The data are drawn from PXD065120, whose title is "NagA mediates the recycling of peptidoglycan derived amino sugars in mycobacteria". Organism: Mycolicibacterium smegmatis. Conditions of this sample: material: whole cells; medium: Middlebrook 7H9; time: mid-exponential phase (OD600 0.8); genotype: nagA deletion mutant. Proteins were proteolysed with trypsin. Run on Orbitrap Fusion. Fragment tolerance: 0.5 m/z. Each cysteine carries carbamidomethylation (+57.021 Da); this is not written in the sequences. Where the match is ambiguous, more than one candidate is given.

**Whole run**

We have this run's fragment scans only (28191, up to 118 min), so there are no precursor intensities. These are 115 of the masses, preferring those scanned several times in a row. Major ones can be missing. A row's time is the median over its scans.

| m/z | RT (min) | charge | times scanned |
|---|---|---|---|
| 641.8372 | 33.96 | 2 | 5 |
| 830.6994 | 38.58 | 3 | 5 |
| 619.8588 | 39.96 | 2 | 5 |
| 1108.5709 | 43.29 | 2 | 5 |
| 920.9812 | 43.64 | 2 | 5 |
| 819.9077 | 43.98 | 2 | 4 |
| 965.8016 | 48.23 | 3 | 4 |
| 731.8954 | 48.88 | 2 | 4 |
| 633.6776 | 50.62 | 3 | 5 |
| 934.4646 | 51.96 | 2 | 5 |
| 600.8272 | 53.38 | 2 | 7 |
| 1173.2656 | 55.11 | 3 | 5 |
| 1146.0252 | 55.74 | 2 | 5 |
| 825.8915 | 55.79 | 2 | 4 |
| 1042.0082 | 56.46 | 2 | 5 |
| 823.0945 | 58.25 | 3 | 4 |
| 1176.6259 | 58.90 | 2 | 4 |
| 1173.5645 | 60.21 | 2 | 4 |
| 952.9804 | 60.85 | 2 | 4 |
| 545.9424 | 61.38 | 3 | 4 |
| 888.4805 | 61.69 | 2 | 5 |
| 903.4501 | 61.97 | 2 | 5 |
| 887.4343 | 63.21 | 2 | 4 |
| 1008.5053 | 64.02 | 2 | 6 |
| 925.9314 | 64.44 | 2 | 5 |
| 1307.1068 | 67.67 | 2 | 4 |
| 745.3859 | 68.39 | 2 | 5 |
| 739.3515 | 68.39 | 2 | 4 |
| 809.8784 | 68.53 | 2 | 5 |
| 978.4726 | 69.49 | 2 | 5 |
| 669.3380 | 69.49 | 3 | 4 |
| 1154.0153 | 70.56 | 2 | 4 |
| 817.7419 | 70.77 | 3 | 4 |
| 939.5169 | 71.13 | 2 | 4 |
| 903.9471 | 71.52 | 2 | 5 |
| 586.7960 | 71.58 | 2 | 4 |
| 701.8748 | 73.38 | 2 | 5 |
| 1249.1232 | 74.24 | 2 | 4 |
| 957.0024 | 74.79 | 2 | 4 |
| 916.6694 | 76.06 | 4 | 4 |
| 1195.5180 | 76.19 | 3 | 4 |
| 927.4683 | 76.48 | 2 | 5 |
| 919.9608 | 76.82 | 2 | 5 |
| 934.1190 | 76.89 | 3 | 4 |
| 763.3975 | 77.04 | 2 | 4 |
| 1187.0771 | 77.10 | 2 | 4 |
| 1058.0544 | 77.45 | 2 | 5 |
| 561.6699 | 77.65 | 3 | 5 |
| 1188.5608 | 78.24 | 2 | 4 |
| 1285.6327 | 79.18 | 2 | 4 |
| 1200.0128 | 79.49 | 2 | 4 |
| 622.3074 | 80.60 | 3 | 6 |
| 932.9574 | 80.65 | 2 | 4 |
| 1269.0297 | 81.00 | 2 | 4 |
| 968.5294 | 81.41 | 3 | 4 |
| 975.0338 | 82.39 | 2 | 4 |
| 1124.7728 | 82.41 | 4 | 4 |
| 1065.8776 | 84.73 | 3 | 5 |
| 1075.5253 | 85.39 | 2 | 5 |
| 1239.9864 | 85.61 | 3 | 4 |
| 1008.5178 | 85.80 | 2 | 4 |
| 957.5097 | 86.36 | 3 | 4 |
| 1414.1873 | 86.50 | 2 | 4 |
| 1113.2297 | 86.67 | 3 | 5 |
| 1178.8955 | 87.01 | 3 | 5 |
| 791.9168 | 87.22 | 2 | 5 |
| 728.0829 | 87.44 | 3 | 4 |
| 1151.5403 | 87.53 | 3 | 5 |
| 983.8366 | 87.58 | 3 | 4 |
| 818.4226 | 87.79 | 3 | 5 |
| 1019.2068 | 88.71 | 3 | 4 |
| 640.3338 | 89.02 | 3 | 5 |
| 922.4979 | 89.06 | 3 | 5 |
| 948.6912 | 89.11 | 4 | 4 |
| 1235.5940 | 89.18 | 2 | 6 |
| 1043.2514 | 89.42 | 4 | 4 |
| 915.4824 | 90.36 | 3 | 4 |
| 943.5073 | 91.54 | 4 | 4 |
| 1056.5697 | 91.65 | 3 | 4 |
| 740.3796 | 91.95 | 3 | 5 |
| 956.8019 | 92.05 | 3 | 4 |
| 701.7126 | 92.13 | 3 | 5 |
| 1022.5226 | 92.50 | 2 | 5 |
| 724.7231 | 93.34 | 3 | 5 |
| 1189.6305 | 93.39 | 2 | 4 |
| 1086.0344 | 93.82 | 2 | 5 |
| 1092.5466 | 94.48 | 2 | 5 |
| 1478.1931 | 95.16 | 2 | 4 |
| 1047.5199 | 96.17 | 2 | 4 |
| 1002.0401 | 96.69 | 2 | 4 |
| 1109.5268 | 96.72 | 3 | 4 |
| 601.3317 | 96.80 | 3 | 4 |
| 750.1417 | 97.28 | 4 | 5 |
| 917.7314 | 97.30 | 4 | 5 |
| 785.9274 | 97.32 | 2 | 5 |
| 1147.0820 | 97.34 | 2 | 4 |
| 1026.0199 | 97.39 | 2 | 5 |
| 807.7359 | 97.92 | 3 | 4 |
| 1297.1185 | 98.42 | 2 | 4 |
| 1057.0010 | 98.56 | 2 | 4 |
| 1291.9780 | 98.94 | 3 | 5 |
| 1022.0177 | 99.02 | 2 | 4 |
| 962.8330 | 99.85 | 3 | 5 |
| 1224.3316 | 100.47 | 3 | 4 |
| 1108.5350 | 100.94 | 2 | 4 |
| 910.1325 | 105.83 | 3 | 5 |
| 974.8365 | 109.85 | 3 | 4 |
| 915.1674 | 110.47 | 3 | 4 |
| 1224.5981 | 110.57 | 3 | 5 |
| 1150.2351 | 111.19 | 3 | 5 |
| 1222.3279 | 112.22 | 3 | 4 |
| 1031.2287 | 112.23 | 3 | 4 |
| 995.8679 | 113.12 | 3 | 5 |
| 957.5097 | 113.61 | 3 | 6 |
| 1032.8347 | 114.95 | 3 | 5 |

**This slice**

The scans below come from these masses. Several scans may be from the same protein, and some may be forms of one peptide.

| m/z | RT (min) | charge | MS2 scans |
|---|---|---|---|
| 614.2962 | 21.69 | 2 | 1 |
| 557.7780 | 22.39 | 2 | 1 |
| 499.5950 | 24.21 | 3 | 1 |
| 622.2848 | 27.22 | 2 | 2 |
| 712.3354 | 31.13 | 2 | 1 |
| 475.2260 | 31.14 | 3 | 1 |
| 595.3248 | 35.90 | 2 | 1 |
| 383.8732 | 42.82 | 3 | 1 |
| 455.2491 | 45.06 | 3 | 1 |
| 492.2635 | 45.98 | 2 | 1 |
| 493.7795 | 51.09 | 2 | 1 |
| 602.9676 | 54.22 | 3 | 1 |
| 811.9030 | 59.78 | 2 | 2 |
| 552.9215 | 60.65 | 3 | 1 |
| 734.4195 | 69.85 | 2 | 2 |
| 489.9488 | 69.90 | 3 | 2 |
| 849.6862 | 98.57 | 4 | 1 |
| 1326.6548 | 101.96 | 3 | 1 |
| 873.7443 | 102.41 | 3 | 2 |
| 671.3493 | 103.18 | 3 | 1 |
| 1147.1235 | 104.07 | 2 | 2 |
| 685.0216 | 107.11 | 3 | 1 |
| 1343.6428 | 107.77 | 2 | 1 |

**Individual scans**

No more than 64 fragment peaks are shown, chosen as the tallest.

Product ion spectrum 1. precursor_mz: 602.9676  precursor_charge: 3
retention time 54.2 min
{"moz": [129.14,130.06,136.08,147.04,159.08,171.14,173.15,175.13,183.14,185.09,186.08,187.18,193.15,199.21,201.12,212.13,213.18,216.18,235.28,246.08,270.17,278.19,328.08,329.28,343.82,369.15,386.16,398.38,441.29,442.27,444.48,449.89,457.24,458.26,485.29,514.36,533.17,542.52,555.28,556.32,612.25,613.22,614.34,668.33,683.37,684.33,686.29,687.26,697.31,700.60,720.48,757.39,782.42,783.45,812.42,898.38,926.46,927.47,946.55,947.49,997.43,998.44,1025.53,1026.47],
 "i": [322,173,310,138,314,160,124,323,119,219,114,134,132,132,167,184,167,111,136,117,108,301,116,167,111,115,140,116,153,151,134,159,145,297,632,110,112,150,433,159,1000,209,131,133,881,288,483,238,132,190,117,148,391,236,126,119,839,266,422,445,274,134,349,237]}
Peak annotations: 129.14 [a1], 159.08 [imm(W)], 175.13 [y1], 278.19 [y4++], 329.28 [b3], 369.15 [b4-NH3], 386.16 [b4], 441.29 [y8++ or y3-NH3], 457.24 [a5], 458.26 [y3], 485.29 [b5], 555.28 [y4], 556.32 [y4 13C], 612.25 [y5], 683.37 [y6], 684.33 [y6 13C], 697.31 [b7], 782.42 [y7], 783.45 [y7 13C], 812.42 [b8], 926.46 [b10], 927.47 [b10 13C], 1025.53 [b11], 1026.47 [b11 13C]
First choice: RGDGVPDDGGVVAGPPWR
Confidence: 99%
Lower-ranked matches: n/a
Protein: FAD dependent oxidoreductase (MSMEI_0621, I7FWQ6)

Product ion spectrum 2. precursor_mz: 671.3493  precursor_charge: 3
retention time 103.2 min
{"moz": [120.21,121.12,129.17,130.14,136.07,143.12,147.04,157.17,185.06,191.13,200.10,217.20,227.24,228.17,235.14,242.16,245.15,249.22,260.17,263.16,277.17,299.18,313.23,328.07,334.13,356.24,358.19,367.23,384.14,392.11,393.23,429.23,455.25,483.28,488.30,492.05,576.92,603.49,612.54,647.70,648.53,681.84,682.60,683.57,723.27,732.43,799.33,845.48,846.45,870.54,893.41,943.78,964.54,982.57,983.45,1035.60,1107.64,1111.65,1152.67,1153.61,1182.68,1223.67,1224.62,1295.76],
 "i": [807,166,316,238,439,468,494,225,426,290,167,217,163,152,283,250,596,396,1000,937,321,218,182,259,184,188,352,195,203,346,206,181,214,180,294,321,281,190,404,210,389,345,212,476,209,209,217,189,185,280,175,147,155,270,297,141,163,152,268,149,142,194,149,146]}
Peak annotations: 120.21 [imm(F)], 129.17 [y1-H2O], 143.12 [b2], 147.04 [y1], 242.16 [y2-H2O], 260.17 [y2], 358.19 [y3-NH3], 488.30 [y4], 492.05 [y8++], 576.92 [y10++], 603.49 [y11-H2O++ or y5], 612.54 [y11++], 647.70 [y12++ or y18+++], 683.57 [y13++], 732.43 [y6], 845.48 [y7], 964.54 [y8-H2O], 982.57 [y8], 1152.67 [y10], 1153.61 [y10 13C], 1223.67 [y11], 1224.62 [y11 13C]
First choice: AAFDELAAAGLHLEDLDLK
Confidence: 99%
Lower-ranked matches: n/a
Protein: Acetate kinase (ackA, A0QQK1)

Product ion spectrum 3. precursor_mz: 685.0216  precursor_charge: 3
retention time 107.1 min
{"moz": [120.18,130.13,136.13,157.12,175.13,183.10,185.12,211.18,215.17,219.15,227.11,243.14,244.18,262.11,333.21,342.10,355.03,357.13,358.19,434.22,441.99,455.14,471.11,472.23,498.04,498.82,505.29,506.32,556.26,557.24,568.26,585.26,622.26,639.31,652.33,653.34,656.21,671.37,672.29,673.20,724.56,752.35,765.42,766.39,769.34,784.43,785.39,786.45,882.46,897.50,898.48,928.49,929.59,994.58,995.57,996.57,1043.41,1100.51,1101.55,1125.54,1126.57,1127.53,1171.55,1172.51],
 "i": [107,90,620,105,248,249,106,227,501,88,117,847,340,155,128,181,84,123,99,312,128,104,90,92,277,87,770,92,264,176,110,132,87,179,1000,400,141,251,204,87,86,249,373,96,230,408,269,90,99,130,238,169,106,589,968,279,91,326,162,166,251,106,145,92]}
Peak annotations: 120.18 [imm(F)], 136.13 [imm(Y)], 157.12 [y1-H2O], 175.13 [y1], 262.11 [y2], 333.21 [y3], 434.22 [y4], 455.14 [b4-NH3], 472.23 [b4], 505.29 [y5], 506.32 [y5 13C], 568.26 [b5-NH3], 585.26 [b5], 639.31 [b6-NH3], 652.33 [y6], 653.34 [y6 13C], 656.21 [b6], 752.35 [b7-NH3], 765.42 [y7], 766.39 [y7 13C], 769.34 [b7], 882.46 [b8], 928.49 [y8], 929.59 [y8 13C], 1043.41 [y9], 1100.51 [y10], 1101.55 [y10 13C], 1125.54 [b11], 1171.55 [y11], 1172.51 [y11 13C]
First choice: WGNNIAILAGDYLFATASR
Confidence: 99%
Lower-ranked matches: n/a
Protein: Bifunctional short chain isoprenyl diphosphate synthase (MSMEG_1133, A0QRI9)

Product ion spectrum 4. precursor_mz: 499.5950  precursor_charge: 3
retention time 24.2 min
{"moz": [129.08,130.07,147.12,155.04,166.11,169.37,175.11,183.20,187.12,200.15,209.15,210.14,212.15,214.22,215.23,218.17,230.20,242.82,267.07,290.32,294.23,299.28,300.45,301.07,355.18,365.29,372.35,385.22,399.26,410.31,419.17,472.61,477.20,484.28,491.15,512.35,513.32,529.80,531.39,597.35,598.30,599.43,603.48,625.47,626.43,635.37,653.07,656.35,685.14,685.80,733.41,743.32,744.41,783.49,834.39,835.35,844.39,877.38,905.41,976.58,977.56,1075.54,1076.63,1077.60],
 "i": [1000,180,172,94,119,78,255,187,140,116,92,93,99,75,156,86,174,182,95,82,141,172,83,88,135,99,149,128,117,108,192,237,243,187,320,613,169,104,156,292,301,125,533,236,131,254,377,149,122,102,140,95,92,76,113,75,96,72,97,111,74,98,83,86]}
Peak annotations: 129.08 [y1-H2O], 147.12 [y1], 200.15 [y2-H2O or b3++], 218.17 [y2], 355.18 [y3], 372.35 [y7++], 399.26 [b3], 484.28 [y4], 512.35 [b4], 513.32 [b4 13C], 625.47 [b5], 656.35 [y6], 743.32 [y7]
First choice: LRELIESGDEHAK
Confidence: 99%
Lower-ranked matches: n/a
Protein: Acetate kinase (ackA, A0QQK1)

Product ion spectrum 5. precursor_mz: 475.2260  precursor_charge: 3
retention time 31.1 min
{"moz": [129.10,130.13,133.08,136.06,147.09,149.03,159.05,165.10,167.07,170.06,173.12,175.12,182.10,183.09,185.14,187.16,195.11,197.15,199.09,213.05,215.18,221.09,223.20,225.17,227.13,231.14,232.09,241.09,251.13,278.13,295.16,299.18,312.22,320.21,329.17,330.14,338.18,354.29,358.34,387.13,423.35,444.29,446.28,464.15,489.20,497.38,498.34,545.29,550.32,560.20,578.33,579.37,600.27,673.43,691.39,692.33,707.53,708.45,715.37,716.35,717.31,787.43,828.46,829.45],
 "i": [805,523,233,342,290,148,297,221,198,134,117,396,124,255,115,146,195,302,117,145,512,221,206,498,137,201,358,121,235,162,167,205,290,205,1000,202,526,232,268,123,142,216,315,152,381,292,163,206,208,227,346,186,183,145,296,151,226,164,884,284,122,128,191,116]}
Peak annotations: 165.10 [y3++], 175.12 [y1], 232.09 [y2], 241.09 [b2-H2O], 329.17 [y3], 358.34 [y6++], 489.20 [y4], 600.27 [y5-H2O], 715.37 [y6], 716.35 [y6 13C], 828.46 [y7], 829.45 [y7 13C]
First choice: EELSHLPECPGR
Confidence: 99%
Lower-ranked matches: n/a
Protein: Bifunctional short chain isoprenyl diphosphate synthase (MSMEG_1133, A0QRI9)

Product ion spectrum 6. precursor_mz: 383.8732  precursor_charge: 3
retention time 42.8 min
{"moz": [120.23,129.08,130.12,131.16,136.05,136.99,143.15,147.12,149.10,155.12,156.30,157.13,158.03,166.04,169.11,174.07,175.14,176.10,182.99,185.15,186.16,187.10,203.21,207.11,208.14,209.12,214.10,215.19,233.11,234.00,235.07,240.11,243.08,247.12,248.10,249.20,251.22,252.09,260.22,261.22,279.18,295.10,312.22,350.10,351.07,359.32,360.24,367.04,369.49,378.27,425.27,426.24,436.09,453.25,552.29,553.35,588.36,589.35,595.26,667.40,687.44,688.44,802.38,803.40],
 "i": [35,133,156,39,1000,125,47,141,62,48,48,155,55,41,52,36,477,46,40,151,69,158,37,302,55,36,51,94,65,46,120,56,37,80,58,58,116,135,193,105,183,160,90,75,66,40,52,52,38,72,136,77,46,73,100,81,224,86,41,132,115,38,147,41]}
Peak annotations: 136.05 [imm(Y)], 157.13 [a2 or y1-H2O], 175.14 [y1], 185.15 [b2], 295.10 [y4++ or y2-NH3], 312.22 [y2], 425.27 [y3], 588.36 [y4], 589.35 [y4 13C], 687.44 [y5], 688.44 [y5 13C], 802.38 [y6], 803.40 [y6 13C]
First choice: LAYDVYIHR
Confidence: 99%
Lower-ranked matches: n/a
Protein: Acetate kinase (ackA, A0QQK1)

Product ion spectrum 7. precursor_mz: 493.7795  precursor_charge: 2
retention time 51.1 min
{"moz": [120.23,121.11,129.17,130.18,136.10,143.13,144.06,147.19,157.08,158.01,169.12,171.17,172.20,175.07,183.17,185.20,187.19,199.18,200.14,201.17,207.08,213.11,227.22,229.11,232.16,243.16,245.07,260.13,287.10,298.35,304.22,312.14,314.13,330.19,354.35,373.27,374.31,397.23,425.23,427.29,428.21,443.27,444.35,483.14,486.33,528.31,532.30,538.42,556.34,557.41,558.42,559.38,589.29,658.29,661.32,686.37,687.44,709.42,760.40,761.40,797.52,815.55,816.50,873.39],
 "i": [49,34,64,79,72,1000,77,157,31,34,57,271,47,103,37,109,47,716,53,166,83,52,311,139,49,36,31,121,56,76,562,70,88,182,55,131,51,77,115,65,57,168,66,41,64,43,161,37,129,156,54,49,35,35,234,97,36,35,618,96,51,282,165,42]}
Peak annotations: 157.08 [y1-H2O], 175.07 [y1], 199.18 [a2], 227.22 [b2], 287.10 [y2-NH3], 298.35 [a3], 304.22 [y2], 427.29 [a4], 532.30 [y4], 661.32 [y5], 760.40 [y6], 761.40 [y6 13C], 873.39 [y7]
First choice: LIVELDER
Confidence: 99%
Lower-ranked matches: n/a
Protein: FAD dependent oxidoreductase (MSMEI_0621, I7FWQ6)

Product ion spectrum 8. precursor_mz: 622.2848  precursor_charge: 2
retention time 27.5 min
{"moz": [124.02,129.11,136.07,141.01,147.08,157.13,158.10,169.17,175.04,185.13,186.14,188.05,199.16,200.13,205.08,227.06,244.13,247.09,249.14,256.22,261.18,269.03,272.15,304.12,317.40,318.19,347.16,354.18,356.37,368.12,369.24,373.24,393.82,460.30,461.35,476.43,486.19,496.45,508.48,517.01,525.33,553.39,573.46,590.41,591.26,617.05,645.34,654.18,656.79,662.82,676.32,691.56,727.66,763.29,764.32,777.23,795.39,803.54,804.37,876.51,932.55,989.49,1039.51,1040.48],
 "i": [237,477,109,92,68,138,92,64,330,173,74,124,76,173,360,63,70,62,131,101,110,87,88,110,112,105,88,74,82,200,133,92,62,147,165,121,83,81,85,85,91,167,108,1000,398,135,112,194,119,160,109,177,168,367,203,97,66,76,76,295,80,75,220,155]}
Peak annotations: 136.07 [imm(Y)], 157.13 [y1-H2O], 175.04 [y1], 205.08 [b2], 368.12 [b3], 373.24 [y3], 460.30 [y4], 676.32 [y6], 763.29 [y7], 764.32 [y7 13C], 876.51 [y8], 1039.51 [y9], 1040.48 [y9 13C]
First choice: GM[+15.9949]YISTDSPTR
Confidence: 99%
Lower-ranked matches: n/a
Protein: FAD dependent oxidoreductase (MSMEI_0621, I7FWQ6)

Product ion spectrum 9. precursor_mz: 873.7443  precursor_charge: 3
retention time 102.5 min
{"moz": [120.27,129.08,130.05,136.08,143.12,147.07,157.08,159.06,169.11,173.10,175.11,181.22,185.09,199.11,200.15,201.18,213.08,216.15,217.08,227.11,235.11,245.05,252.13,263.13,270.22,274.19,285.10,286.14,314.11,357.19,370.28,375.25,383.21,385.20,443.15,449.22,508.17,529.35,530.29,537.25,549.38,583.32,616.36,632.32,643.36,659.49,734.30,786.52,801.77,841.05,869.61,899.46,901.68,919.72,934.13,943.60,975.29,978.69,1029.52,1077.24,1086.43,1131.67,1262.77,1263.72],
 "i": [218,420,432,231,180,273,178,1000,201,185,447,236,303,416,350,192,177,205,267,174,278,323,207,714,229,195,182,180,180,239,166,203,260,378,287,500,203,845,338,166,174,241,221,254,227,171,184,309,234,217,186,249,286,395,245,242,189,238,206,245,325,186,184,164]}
Peak annotations: 129.08 [y1-H2O], 147.07 [y1], 159.06 [imm(W)], 235.11 [a2], 245.05 [b2-H2O], 263.13 [b2], 449.22 [b3], 508.17 [a4], 529.35 [y5], 530.29 [y5 13C], 583.32 [y11++], 632.32 [y12++], 786.52 [y8], 869.61 [y16++], 899.46 [y9], 934.13 [y17-H2O++], 978.69 [y18++], 1077.24 [y20-H2O++], 1086.43 [y20++], 1262.77 [y12], 1263.72 [y12 13C]
First choice: M[+15.9949]DWSQAFDSWSPHELSGIPTALK
Confidence: 99%
Lower-ranked matches: n/a
Protein: FAD dependent oxidoreductase (MSMEI_0621, I7FWQ6)

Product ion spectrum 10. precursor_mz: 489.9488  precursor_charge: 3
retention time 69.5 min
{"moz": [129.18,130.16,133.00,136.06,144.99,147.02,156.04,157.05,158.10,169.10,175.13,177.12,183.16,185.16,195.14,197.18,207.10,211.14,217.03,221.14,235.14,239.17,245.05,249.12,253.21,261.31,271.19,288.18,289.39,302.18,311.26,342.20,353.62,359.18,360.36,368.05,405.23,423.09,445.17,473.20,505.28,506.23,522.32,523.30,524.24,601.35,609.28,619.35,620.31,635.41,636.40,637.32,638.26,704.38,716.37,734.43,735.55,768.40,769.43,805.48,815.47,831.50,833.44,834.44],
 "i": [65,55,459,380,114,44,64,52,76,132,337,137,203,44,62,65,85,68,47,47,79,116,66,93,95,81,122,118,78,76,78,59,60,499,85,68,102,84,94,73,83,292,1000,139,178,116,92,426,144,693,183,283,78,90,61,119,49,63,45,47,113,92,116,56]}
Peak annotations: 136.06 [imm(Y)], 158.10 [y1-NH3], 169.10 [b2-H2O], 175.13 [y1], 271.19 [y2-NH3], 288.18 [y2], 342.20 [y3-NH3], 359.18 [y3], 360.36 [y3 13C], 405.23 [b4-H2O], 423.09 [b4], 505.28 [y4-NH3], 506.23 [b5-H2O], 522.32 [y4], 524.24 [b5], 619.35 [b6-H2O], 620.31 [b6-H2O 13C], 635.41 [y5], 636.40 [y5 13C], 637.32 [b6], 638.26 [b6 13C], 716.37 [b7-H2O], 734.43 [y6 or b7], 815.47 [b8-H2O], 831.50 [y7], 833.44 [b8], 834.44 [b8 13C]
First choice: EGVHTLPVLYALR
Confidence: 99%
Lower-ranked matches: n/a
Protein: Bifunctional short chain isoprenyl diphosphate synthase (MSMEG_1133, A0QRI9)

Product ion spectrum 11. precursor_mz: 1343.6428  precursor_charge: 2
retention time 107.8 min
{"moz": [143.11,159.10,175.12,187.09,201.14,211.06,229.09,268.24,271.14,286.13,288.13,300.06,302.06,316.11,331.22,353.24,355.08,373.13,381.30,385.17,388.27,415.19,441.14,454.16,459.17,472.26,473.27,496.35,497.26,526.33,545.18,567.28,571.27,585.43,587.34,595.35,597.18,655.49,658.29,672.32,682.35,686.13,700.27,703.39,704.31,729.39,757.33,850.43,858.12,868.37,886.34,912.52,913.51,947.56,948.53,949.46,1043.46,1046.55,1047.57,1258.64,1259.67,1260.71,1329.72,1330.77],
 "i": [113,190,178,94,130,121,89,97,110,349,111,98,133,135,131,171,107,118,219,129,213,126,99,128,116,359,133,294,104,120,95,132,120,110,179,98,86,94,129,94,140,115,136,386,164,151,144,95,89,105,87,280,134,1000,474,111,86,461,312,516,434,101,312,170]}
Peak annotations: 159.10 [imm(W)], 175.12 [y1], 201.14 [a2], 211.06 [b2-H2O], 229.09 [b2], 286.13 [b3], 331.22 [y3], 381.30 [b4-H2O], 388.27 [y4], 459.17 [y5], 567.28 [b6-H2O], 585.43 [b6], 672.32 [a7], 682.35 [b7-H2O], 700.27 [b7], 703.39 [y7], 704.31 [y7 13C], 850.43 [y8], 868.37 [b8-H2O], 886.34 [b8], 947.56 [y9], 948.53 [y9 13C], 1046.55 [y10], 1047.57 [y10 13C], 1258.64 [y12], 1259.67 [y12 13C], 1329.72 [y13], 1330.77 [y13 13C]
First choice: EVGLDADWVDAADAPDVPFPFAGGVR
Confidence: 99%
Lower-ranked matches: n/a
Protein: FAD dependent oxidoreductase (MSMEI_0621, I7FWQ6)

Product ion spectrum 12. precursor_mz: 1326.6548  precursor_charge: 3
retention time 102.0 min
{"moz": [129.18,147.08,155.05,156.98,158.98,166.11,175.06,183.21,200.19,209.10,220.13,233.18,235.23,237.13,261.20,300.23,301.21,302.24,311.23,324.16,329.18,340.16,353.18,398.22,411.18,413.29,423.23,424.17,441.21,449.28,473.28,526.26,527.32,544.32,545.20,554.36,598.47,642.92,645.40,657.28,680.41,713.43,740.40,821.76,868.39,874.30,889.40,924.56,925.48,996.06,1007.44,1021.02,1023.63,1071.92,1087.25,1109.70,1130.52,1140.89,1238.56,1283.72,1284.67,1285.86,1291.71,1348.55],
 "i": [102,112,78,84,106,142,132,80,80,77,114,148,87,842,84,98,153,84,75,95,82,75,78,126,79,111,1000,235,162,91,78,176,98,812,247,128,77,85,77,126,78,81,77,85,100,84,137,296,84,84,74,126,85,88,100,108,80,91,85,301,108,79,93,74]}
Peak annotations: 129.18 [y1-H2O], 147.08 [y1], 158.98 [imm(W)], 209.10 [a2], 237.13 [b2], 329.18 [y6++], 423.23 [b3], 424.17 [b3 13C], 526.26 [y5-H2O], 544.32 [y5], 545.20 [y5 13C], 657.28 [y6], 889.40 [b8], 924.56 [y9], 925.48 [y9 13C], 1021.02 [b17++], 1023.63 [y10], 1071.92 [b18++], 1283.72 [y12], 1284.67 [y12 13C], 1291.71 [b22++], 1348.55 [b23++]
First choice: VHWPGAIQTHYWSAQDYTPVDELPYVGPLLPGNEK
Confidence: 90%
Lower-ranked matches: n/a
Protein: FAD dependent oxidoreductase (MSMEI_0621, I7FWQ6)

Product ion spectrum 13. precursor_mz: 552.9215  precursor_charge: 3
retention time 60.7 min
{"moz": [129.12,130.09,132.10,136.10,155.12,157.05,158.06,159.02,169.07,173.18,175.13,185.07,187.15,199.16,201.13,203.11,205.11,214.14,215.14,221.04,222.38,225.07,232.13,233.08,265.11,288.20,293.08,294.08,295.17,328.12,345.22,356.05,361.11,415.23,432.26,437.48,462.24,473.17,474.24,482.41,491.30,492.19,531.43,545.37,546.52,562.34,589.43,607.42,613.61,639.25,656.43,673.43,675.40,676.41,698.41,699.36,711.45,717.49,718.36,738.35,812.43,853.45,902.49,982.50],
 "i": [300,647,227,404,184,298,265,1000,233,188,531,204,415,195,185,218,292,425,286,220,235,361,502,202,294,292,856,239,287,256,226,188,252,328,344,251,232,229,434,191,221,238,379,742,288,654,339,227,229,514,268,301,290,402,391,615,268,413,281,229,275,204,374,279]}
Peak annotations: 129.12 [y1-H2O], 159.02 [imm(W)], 201.13 [y2-NH3], 205.11 [b4++], 225.07 [b2], 473.17 [y4-H2O], 491.30 [y4], 492.19 [b9++], 562.34 [y5], 639.25 [b6], 675.40 [y6], 711.45 [b13-H2O++], 738.35 [b7], 853.45 [b8], 982.50 [b9]
First choice: SHPSDDVDELASWAK
Confidence: 99%
Lower-ranked matches: n/a
Protein: FAD dependent oxidoreductase (MSMEI_0621, I7FWQ6)

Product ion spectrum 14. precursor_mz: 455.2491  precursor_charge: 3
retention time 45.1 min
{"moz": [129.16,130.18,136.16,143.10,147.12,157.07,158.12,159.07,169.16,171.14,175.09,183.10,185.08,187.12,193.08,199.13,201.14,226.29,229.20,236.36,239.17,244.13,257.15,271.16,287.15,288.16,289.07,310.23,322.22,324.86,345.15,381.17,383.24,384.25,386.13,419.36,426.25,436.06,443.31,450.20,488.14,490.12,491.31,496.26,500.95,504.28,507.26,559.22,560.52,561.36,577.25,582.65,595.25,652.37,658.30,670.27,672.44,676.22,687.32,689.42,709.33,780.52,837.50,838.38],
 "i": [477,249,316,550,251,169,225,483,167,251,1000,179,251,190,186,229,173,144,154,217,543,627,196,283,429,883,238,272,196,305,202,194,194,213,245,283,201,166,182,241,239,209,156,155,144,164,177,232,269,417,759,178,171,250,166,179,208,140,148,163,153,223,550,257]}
Peak annotations: 129.16 [y1-H2O], 147.12 [y1], 244.13 [b3], 419.36 [y8++], 450.20 [y3], 504.28 [y10++], 652.37 [y5], 837.50 [y8], 838.38 [y8 13C]
First choice: SGVLGLGGASDFRK
Confidence: 99%
Lower-ranked matches: n/a
Protein: Acetate kinase (ackA, A0QQK1)

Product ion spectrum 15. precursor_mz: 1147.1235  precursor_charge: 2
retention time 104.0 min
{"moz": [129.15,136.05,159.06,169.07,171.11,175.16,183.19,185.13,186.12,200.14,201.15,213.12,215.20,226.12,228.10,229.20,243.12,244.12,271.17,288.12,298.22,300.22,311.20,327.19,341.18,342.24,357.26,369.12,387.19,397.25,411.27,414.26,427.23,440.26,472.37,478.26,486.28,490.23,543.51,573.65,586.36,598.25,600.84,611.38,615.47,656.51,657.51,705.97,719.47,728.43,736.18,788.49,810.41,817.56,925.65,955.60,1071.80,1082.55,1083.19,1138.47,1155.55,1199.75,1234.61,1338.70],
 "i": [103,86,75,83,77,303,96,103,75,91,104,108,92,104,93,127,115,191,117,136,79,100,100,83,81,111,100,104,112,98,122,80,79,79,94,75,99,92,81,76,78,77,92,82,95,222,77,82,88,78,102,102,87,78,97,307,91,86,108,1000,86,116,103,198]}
Peak annotations: 175.16 [y1], 215.20 [a2], 243.12 [b2], 271.17 [y2-NH3], 288.12 [y2], 427.23 [b4], 472.37 [y4], 656.51 [y6], 657.51 [y6 13C], 719.47 [b13++], 736.18 [y13++], 955.60 [y9], 1082.55 [y20++], 1138.47 [p-H2O++], 1199.75 [y11], 1338.70 [b12]
First choice: ELLAGPIERDEDVAEALALLR
Confidence: 99%
Lower-ranked matches: n/a
Protein: Bifunctional short chain isoprenyl diphosphate synthase (MSMEG_1133, A0QRI9)

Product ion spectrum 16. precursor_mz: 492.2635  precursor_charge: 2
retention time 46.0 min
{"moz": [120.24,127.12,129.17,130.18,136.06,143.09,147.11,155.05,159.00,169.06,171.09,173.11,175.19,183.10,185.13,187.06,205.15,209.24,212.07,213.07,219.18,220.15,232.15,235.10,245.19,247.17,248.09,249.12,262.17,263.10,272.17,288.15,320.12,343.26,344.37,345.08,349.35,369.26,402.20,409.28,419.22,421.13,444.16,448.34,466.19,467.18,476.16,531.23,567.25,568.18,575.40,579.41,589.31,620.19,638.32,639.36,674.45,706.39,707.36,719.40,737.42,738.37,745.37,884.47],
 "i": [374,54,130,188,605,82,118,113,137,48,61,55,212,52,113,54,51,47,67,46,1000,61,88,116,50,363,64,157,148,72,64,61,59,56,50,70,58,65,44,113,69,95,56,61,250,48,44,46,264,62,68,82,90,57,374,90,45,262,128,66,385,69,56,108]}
Peak annotations: 120.24 [imm(F)], 129.17 [y1-H2O], 130.18 [y1-NH3], 147.11 [y1], 219.18 [a2], 245.19 [y2-NH3], 247.17 [b2], 262.17 [y2], 369.26 [y7++], 409.28 [y3], 466.19 [y4], 467.18 [y4 13C], 567.25 [y5], 568.18 [y5 13C], 575.40 [b6], 638.32 [y6], 639.36 [y6 13C], 719.40 [y7-H2O], 737.42 [y7], 738.37 [y7 13C], 884.47 [y8]
First choice: VFVATGFDK
Confidence: 99%
Lower-ranked matches: n/a
Protein: FAD dependent oxidoreductase (MSMEI_0621, I7FWQ6)

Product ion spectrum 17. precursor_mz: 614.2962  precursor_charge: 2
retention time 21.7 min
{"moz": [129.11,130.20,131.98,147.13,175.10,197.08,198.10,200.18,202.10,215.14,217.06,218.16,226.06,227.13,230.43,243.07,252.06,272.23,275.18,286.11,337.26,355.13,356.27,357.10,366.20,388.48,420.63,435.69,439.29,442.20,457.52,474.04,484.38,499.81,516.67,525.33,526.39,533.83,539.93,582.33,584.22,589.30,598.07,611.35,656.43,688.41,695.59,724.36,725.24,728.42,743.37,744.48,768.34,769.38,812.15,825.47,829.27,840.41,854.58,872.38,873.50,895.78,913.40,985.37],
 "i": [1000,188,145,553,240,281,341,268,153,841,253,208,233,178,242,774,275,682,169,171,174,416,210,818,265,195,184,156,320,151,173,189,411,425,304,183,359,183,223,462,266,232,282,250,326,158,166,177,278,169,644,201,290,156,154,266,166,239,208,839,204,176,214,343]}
Against scan 4, the neutral mass is about 269.19 Da lighter. The peaks in common include that scan's y1, y3, y4, y6 and y7. Moved by the same mass: that scan's b4 to 243.07 (b2 here).
Peak annotations: 129.11 [y1-H2O], 147.13 [y1], 200.18 [y2-H2O], 215.14 [a2], 243.07 [b2], 337.26 [y3-H2O], 355.13 [y3], 484.38 [y4], 611.35 [b6-H2O], 656.43 [y6], 743.37 [y7], 872.38 [y8], 985.37 [y9]
First choice: ELIESGDEHAK
Confidence: 99%
Lower-ranked matches: n/a
Protein: Acetate kinase (ackA, A0QQK1)

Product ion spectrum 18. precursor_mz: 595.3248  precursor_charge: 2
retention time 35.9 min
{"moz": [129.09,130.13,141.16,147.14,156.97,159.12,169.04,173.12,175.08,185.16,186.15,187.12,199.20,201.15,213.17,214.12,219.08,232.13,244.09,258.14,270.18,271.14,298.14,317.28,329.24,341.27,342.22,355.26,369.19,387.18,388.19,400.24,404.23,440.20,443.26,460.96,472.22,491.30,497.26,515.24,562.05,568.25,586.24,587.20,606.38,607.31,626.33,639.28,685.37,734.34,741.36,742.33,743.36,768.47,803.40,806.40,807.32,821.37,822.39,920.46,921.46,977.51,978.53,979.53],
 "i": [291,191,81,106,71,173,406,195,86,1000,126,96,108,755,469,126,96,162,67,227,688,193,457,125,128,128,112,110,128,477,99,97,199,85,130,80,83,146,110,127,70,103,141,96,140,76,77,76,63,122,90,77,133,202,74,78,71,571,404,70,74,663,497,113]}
Peak annotations: 129.09 [y1-H2O], 147.14 [y1], 185.16 [a2], 213.17 [b2], 270.18 [b3], 317.28 [y3], 341.27 [a4], 369.19 [b4], 404.23 [y4], 460.96 [y9++], 491.30 [y5], 586.24 [p-H2O++], 606.38 [y6], 734.34 [y7], 768.47 [b8-H2O], 803.40 [y8-H2O], 821.37 [y8], 920.46 [y9], 977.51 [y10], 978.53 [y10 13C]
First choice: VLGVSQDSSGLK
Confidence: 98%
Lower-ranked matches: n/a
Protein: FAD dependent oxidoreductase (MSMEI_0621, I7FWQ6)

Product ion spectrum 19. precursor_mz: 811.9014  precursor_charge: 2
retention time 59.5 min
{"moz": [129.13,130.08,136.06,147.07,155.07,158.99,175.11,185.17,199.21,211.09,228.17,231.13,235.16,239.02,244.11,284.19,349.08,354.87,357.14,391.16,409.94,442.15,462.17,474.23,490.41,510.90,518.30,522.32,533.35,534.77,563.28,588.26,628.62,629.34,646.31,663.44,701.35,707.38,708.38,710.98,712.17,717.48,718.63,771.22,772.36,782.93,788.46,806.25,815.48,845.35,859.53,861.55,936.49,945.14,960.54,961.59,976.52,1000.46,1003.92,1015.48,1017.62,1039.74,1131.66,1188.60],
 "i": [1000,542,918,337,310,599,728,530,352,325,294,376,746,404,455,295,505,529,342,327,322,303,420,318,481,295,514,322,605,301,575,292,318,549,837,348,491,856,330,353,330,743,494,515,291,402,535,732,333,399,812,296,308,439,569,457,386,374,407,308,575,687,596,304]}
Peak annotations: 175.11 [y1], 244.11 [b2], 349.08 [y3], 391.16 [b3], 462.17 [y4], 474.23 [b4-H2O], 533.35 [y5], 588.26 [b5-H2O], 646.31 [y6], 717.48 [y7], 788.46 [y8], 859.53 [y9], 960.54 [y10], 1017.62 [y11], 1131.66 [y12]
First choice: WGM[+15.9949]TNGTAAALALSSR
Confidence: 99%
Lower-ranked matches: n/a
Protein: FAD dependent oxidoreductase (MSMEI_0621, I7FWQ6)

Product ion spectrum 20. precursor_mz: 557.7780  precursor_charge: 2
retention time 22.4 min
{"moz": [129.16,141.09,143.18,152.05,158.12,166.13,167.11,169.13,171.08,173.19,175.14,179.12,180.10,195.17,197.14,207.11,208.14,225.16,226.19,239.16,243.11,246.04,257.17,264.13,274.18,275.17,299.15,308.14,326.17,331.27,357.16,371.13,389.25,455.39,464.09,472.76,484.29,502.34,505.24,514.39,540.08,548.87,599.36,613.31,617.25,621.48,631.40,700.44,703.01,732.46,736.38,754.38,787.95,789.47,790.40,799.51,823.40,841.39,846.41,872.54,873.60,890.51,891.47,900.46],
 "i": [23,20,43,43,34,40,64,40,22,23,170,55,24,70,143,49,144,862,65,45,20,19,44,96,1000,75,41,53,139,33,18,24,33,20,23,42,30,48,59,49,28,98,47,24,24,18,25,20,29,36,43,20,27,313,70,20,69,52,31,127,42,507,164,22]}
Peak annotations: 158.12 [y1-NH3], 175.14 [y1], 197.14 [a2], 207.11 [b2-H2O], 208.14 [b2-NH3], 225.16 [b2], 257.17 [y2-NH3], 274.18 [y2], 308.14 [b3-H2O], 326.17 [b3], 389.25 [y3], 502.34 [y4], 548.87 [p-H2O++], 631.40 [y5], 732.46 [y6], 789.47 [y7], 790.40 [y7 13C], 823.40 [b8-H2O], 841.39 [b8], 872.54 [y8-H2O], 873.60 [y8-H2O 13C], 890.51 [y8], 891.47 [y8 13C]
First choice: SHTGTELDVR
Confidence: 99%
Lower-ranked matches: n/a
Protein: FAD dependent oxidoreductase (MSMEI_0621, I7FWQ6)

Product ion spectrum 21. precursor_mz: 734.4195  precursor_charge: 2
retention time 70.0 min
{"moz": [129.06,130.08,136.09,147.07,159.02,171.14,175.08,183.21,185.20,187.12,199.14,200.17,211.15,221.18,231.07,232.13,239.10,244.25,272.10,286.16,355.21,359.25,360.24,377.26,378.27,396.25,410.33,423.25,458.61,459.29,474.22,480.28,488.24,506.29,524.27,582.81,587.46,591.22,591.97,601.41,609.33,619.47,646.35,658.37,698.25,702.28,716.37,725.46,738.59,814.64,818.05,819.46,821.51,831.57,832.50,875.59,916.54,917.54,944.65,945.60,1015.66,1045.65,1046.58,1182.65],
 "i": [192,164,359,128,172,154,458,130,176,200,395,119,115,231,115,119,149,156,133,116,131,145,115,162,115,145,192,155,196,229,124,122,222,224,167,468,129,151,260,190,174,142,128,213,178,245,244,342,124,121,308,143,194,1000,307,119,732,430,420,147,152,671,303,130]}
The same neutral mass as scan 10, in a different charge state and at about the same time. Recurring here: that scan's b4, b5, y1, y3 and y7.
Peak annotations: 136.09 [imm(Y)], 159.02 [a2], 175.08 [y1], 187.12 [b2], 286.16 [b3], 359.25 [y3], 423.25 [b4], 506.29 [b5-H2O], 524.27 [b5], 591.97 [y10++], 609.33 [a6], 716.37 [b7-H2O], 725.46 [p-H2O++], 831.57 [y7], 832.50 [y7 13C], 944.65 [y8], 945.60 [y8 13C], 1045.65 [y9], 1046.58 [y9 13C], 1182.65 [y10]
First choice: EGVHTLPVLYALR
Confidence: 99%
Lower-ranked matches: n/a
Protein: Bifunctional short chain isoprenyl diphosphate synthase (MSMEG_1133, A0QRI9)

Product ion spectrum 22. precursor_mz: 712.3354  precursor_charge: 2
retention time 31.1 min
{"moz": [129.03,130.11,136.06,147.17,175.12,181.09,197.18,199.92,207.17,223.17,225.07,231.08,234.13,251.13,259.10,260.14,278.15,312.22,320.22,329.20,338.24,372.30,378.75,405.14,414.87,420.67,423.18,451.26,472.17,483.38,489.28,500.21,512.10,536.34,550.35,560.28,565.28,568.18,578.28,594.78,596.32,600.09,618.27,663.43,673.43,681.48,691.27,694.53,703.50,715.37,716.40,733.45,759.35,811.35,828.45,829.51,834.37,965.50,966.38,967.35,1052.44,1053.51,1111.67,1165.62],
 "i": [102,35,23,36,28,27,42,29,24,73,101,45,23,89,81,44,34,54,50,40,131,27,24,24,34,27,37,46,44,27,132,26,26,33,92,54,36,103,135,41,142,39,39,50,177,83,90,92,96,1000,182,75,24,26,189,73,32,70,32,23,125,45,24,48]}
Same neutral mass as scan 5, in a different charge state and at about the same time. Recurring here: that scan's y1, y3, y4, y6 and y7.
Peak annotations: 175.12 [y1], 231.08 [a2], 259.10 [b2], 312.22 [y3-NH3], 329.20 [y3], 372.30 [b3], 414.87 [y7++], 472.17 [y4-NH3], 483.38 [y8++], 489.28 [y4], 568.18 [a5], 578.28 [b5-H2O], 596.32 [b5], 618.27 [y5], 681.48 [a6], 691.27 [b6-H2O], 703.50 [p-H2O++], 715.37 [y6], 716.40 [y6 13C], 811.35 [y7-NH3], 828.45 [y7], 829.51 [y7 13C], 965.50 [y8], 966.38 [y8 13C], 1052.44 [y9], 1053.51 [y9 13C], 1165.62 [y10]
First choice: EELSHLPECPGR
Confidence: 99%
Lower-ranked matches: n/a
Protein: Bifunctional short chain isoprenyl diphosphate synthase (MSMEG_1133, A0QRI9)

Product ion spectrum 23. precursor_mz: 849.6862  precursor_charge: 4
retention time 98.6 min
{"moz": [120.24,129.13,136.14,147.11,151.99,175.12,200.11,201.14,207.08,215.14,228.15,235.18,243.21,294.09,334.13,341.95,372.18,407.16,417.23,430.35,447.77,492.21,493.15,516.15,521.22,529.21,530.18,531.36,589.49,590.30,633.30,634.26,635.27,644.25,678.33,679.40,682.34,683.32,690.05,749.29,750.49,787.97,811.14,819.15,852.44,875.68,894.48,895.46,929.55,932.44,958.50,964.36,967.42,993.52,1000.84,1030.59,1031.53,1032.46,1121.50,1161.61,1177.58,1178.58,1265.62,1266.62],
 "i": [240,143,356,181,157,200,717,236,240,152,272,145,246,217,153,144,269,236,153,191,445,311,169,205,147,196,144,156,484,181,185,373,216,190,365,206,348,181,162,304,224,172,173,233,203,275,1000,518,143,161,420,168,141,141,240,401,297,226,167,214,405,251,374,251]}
Peak annotations: 136.14 [imm(Y)], 175.12 [y1], 207.08 [a2], 235.18 [b2], 334.13 [b3], 430.35 [y4], 447.77 [y8++], 589.49 [b11++ or b5], 633.30 [y13++], 682.34 [y6], 683.32 [y6 13C], 690.05 [y14++], 819.15 [y16++], 875.68 [y17++], 894.48 [y8], 895.46 [y8 13C], 932.44 [y18++], 993.52 [y9], 1030.59 [b10], 1031.53 [b10 13C], 1121.50 [y11], 1177.58 [b11], 1178.58 [b11 13C], 1265.62 [y13], 1266.62 [y13 13C]
First choice: YAVVRPASGEFLADGIIEEIGSGAVPDHDAALR
Confidence: 99%
Lower-ranked matches: n/a
Protein: Acetate kinase (ackA, A0QQK1)

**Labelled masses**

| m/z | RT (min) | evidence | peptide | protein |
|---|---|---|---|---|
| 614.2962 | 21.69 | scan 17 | ELIESGDEHAK | ackA |
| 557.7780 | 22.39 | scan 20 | SHTGTELDVR | FAD dependent oxidoreductase (I7FWQ6) |
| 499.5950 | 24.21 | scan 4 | LRELIESGDEHAK | ackA |
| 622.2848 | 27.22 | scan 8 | GM[+15.9949]YISTDSPTR | FAD dependent oxidoreductase (I7FWQ6) |
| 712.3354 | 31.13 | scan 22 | EELSHLPECPGR | Bifunctional short chain isoprenyl diphosphate synthase (A0QRI9) |
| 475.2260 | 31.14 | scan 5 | EELSHLPECPGR | Bifunctional short chain isoprenyl diphosphate synthase (A0QRI9) |
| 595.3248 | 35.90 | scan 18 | VLGVSQDSSGLK | FAD dependent oxidoreductase (I7FWQ6) |
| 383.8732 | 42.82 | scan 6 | LAYDVYIHR | ackA |
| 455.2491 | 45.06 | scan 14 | SGVLGLGGASDFRK | ackA |
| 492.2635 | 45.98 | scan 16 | VFVATGFDK | FAD dependent oxidoreductase (I7FWQ6) |
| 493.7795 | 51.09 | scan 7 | LIVELDER | FAD dependent oxidoreductase (I7FWQ6) |
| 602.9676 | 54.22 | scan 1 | RGDGVPDDGGVVAGPPWR | FAD dependent oxidoreductase (I7FWQ6) |
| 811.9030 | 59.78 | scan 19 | WGM[+15.9949]TNGTAAALALSSR | FAD dependent oxidoreductase (I7FWQ6) |
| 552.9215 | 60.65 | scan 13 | SHPSDDVDELASWAK | FAD dependent oxidoreductase (I7FWQ6) |
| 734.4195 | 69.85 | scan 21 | EGVHTLPVLYALR | Bifunctional short chain isoprenyl diphosphate synthase (A0QRI9) |
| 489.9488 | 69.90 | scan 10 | EGVHTLPVLYALR | Bifunctional short chain isoprenyl diphosphate synthase (A0QRI9) |
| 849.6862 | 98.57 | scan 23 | YAVVRPASGEFLADGIIEEIGSGAVPDHDAALR | ackA |
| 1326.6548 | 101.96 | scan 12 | VHWPGAIQTHYWSAQDYTPVDELPYVGPLLPGNEK | FAD dependent oxidoreductase (I7FWQ6) |
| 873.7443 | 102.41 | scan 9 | M[+15.9949]DWSQAFDSWSPHELSGIPTALK | FAD dependent oxidoreductase (I7FWQ6) |
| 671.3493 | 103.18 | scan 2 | AAFDELAAAGLHLEDLDLK | ackA |
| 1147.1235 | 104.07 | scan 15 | ELLAGPIERDEDVAEALALLR | Bifunctional short chain isoprenyl diphosphate synthase (A0QRI9) |
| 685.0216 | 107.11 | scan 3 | WGNNIAILAGDYLFATASR | Bifunctional short chain isoprenyl diphosphate synthase (A0QRI9) |
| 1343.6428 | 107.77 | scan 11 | EVGLDADWVDAADAPDVPFPFAGGVR | FAD dependent oxidoreductase (I7FWQ6) |

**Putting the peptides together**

- Scans 1, 7, 8, 9, 11, 12, 13, 16, 18, 19 and 20: 11 peptides of FAD dependent oxidoreductase (MSMEI_0621, I7FWQ6). These scans cover residues 161-186, 202-209, 219-230, 235-244, 285-295, 321-395, 401-423 and 443-460 of its 522 residues.
- Scans 2, 4, 6, 14, 17 and 23: 6 peptides of Acetate kinase (ackA, A0QQK1). These scans cover residues 15-66 and 252-287 of its 376 residues.
- Scans 3, 5, 10, 15, 21 and 22: 4 peptides of Bifunctional short chain isoprenyl diphosphate synthase (MSMEG_1133, A0QRI9). These scans cover residues 110-128, 239-251, 262-282 and 303-314 of its 329 residues.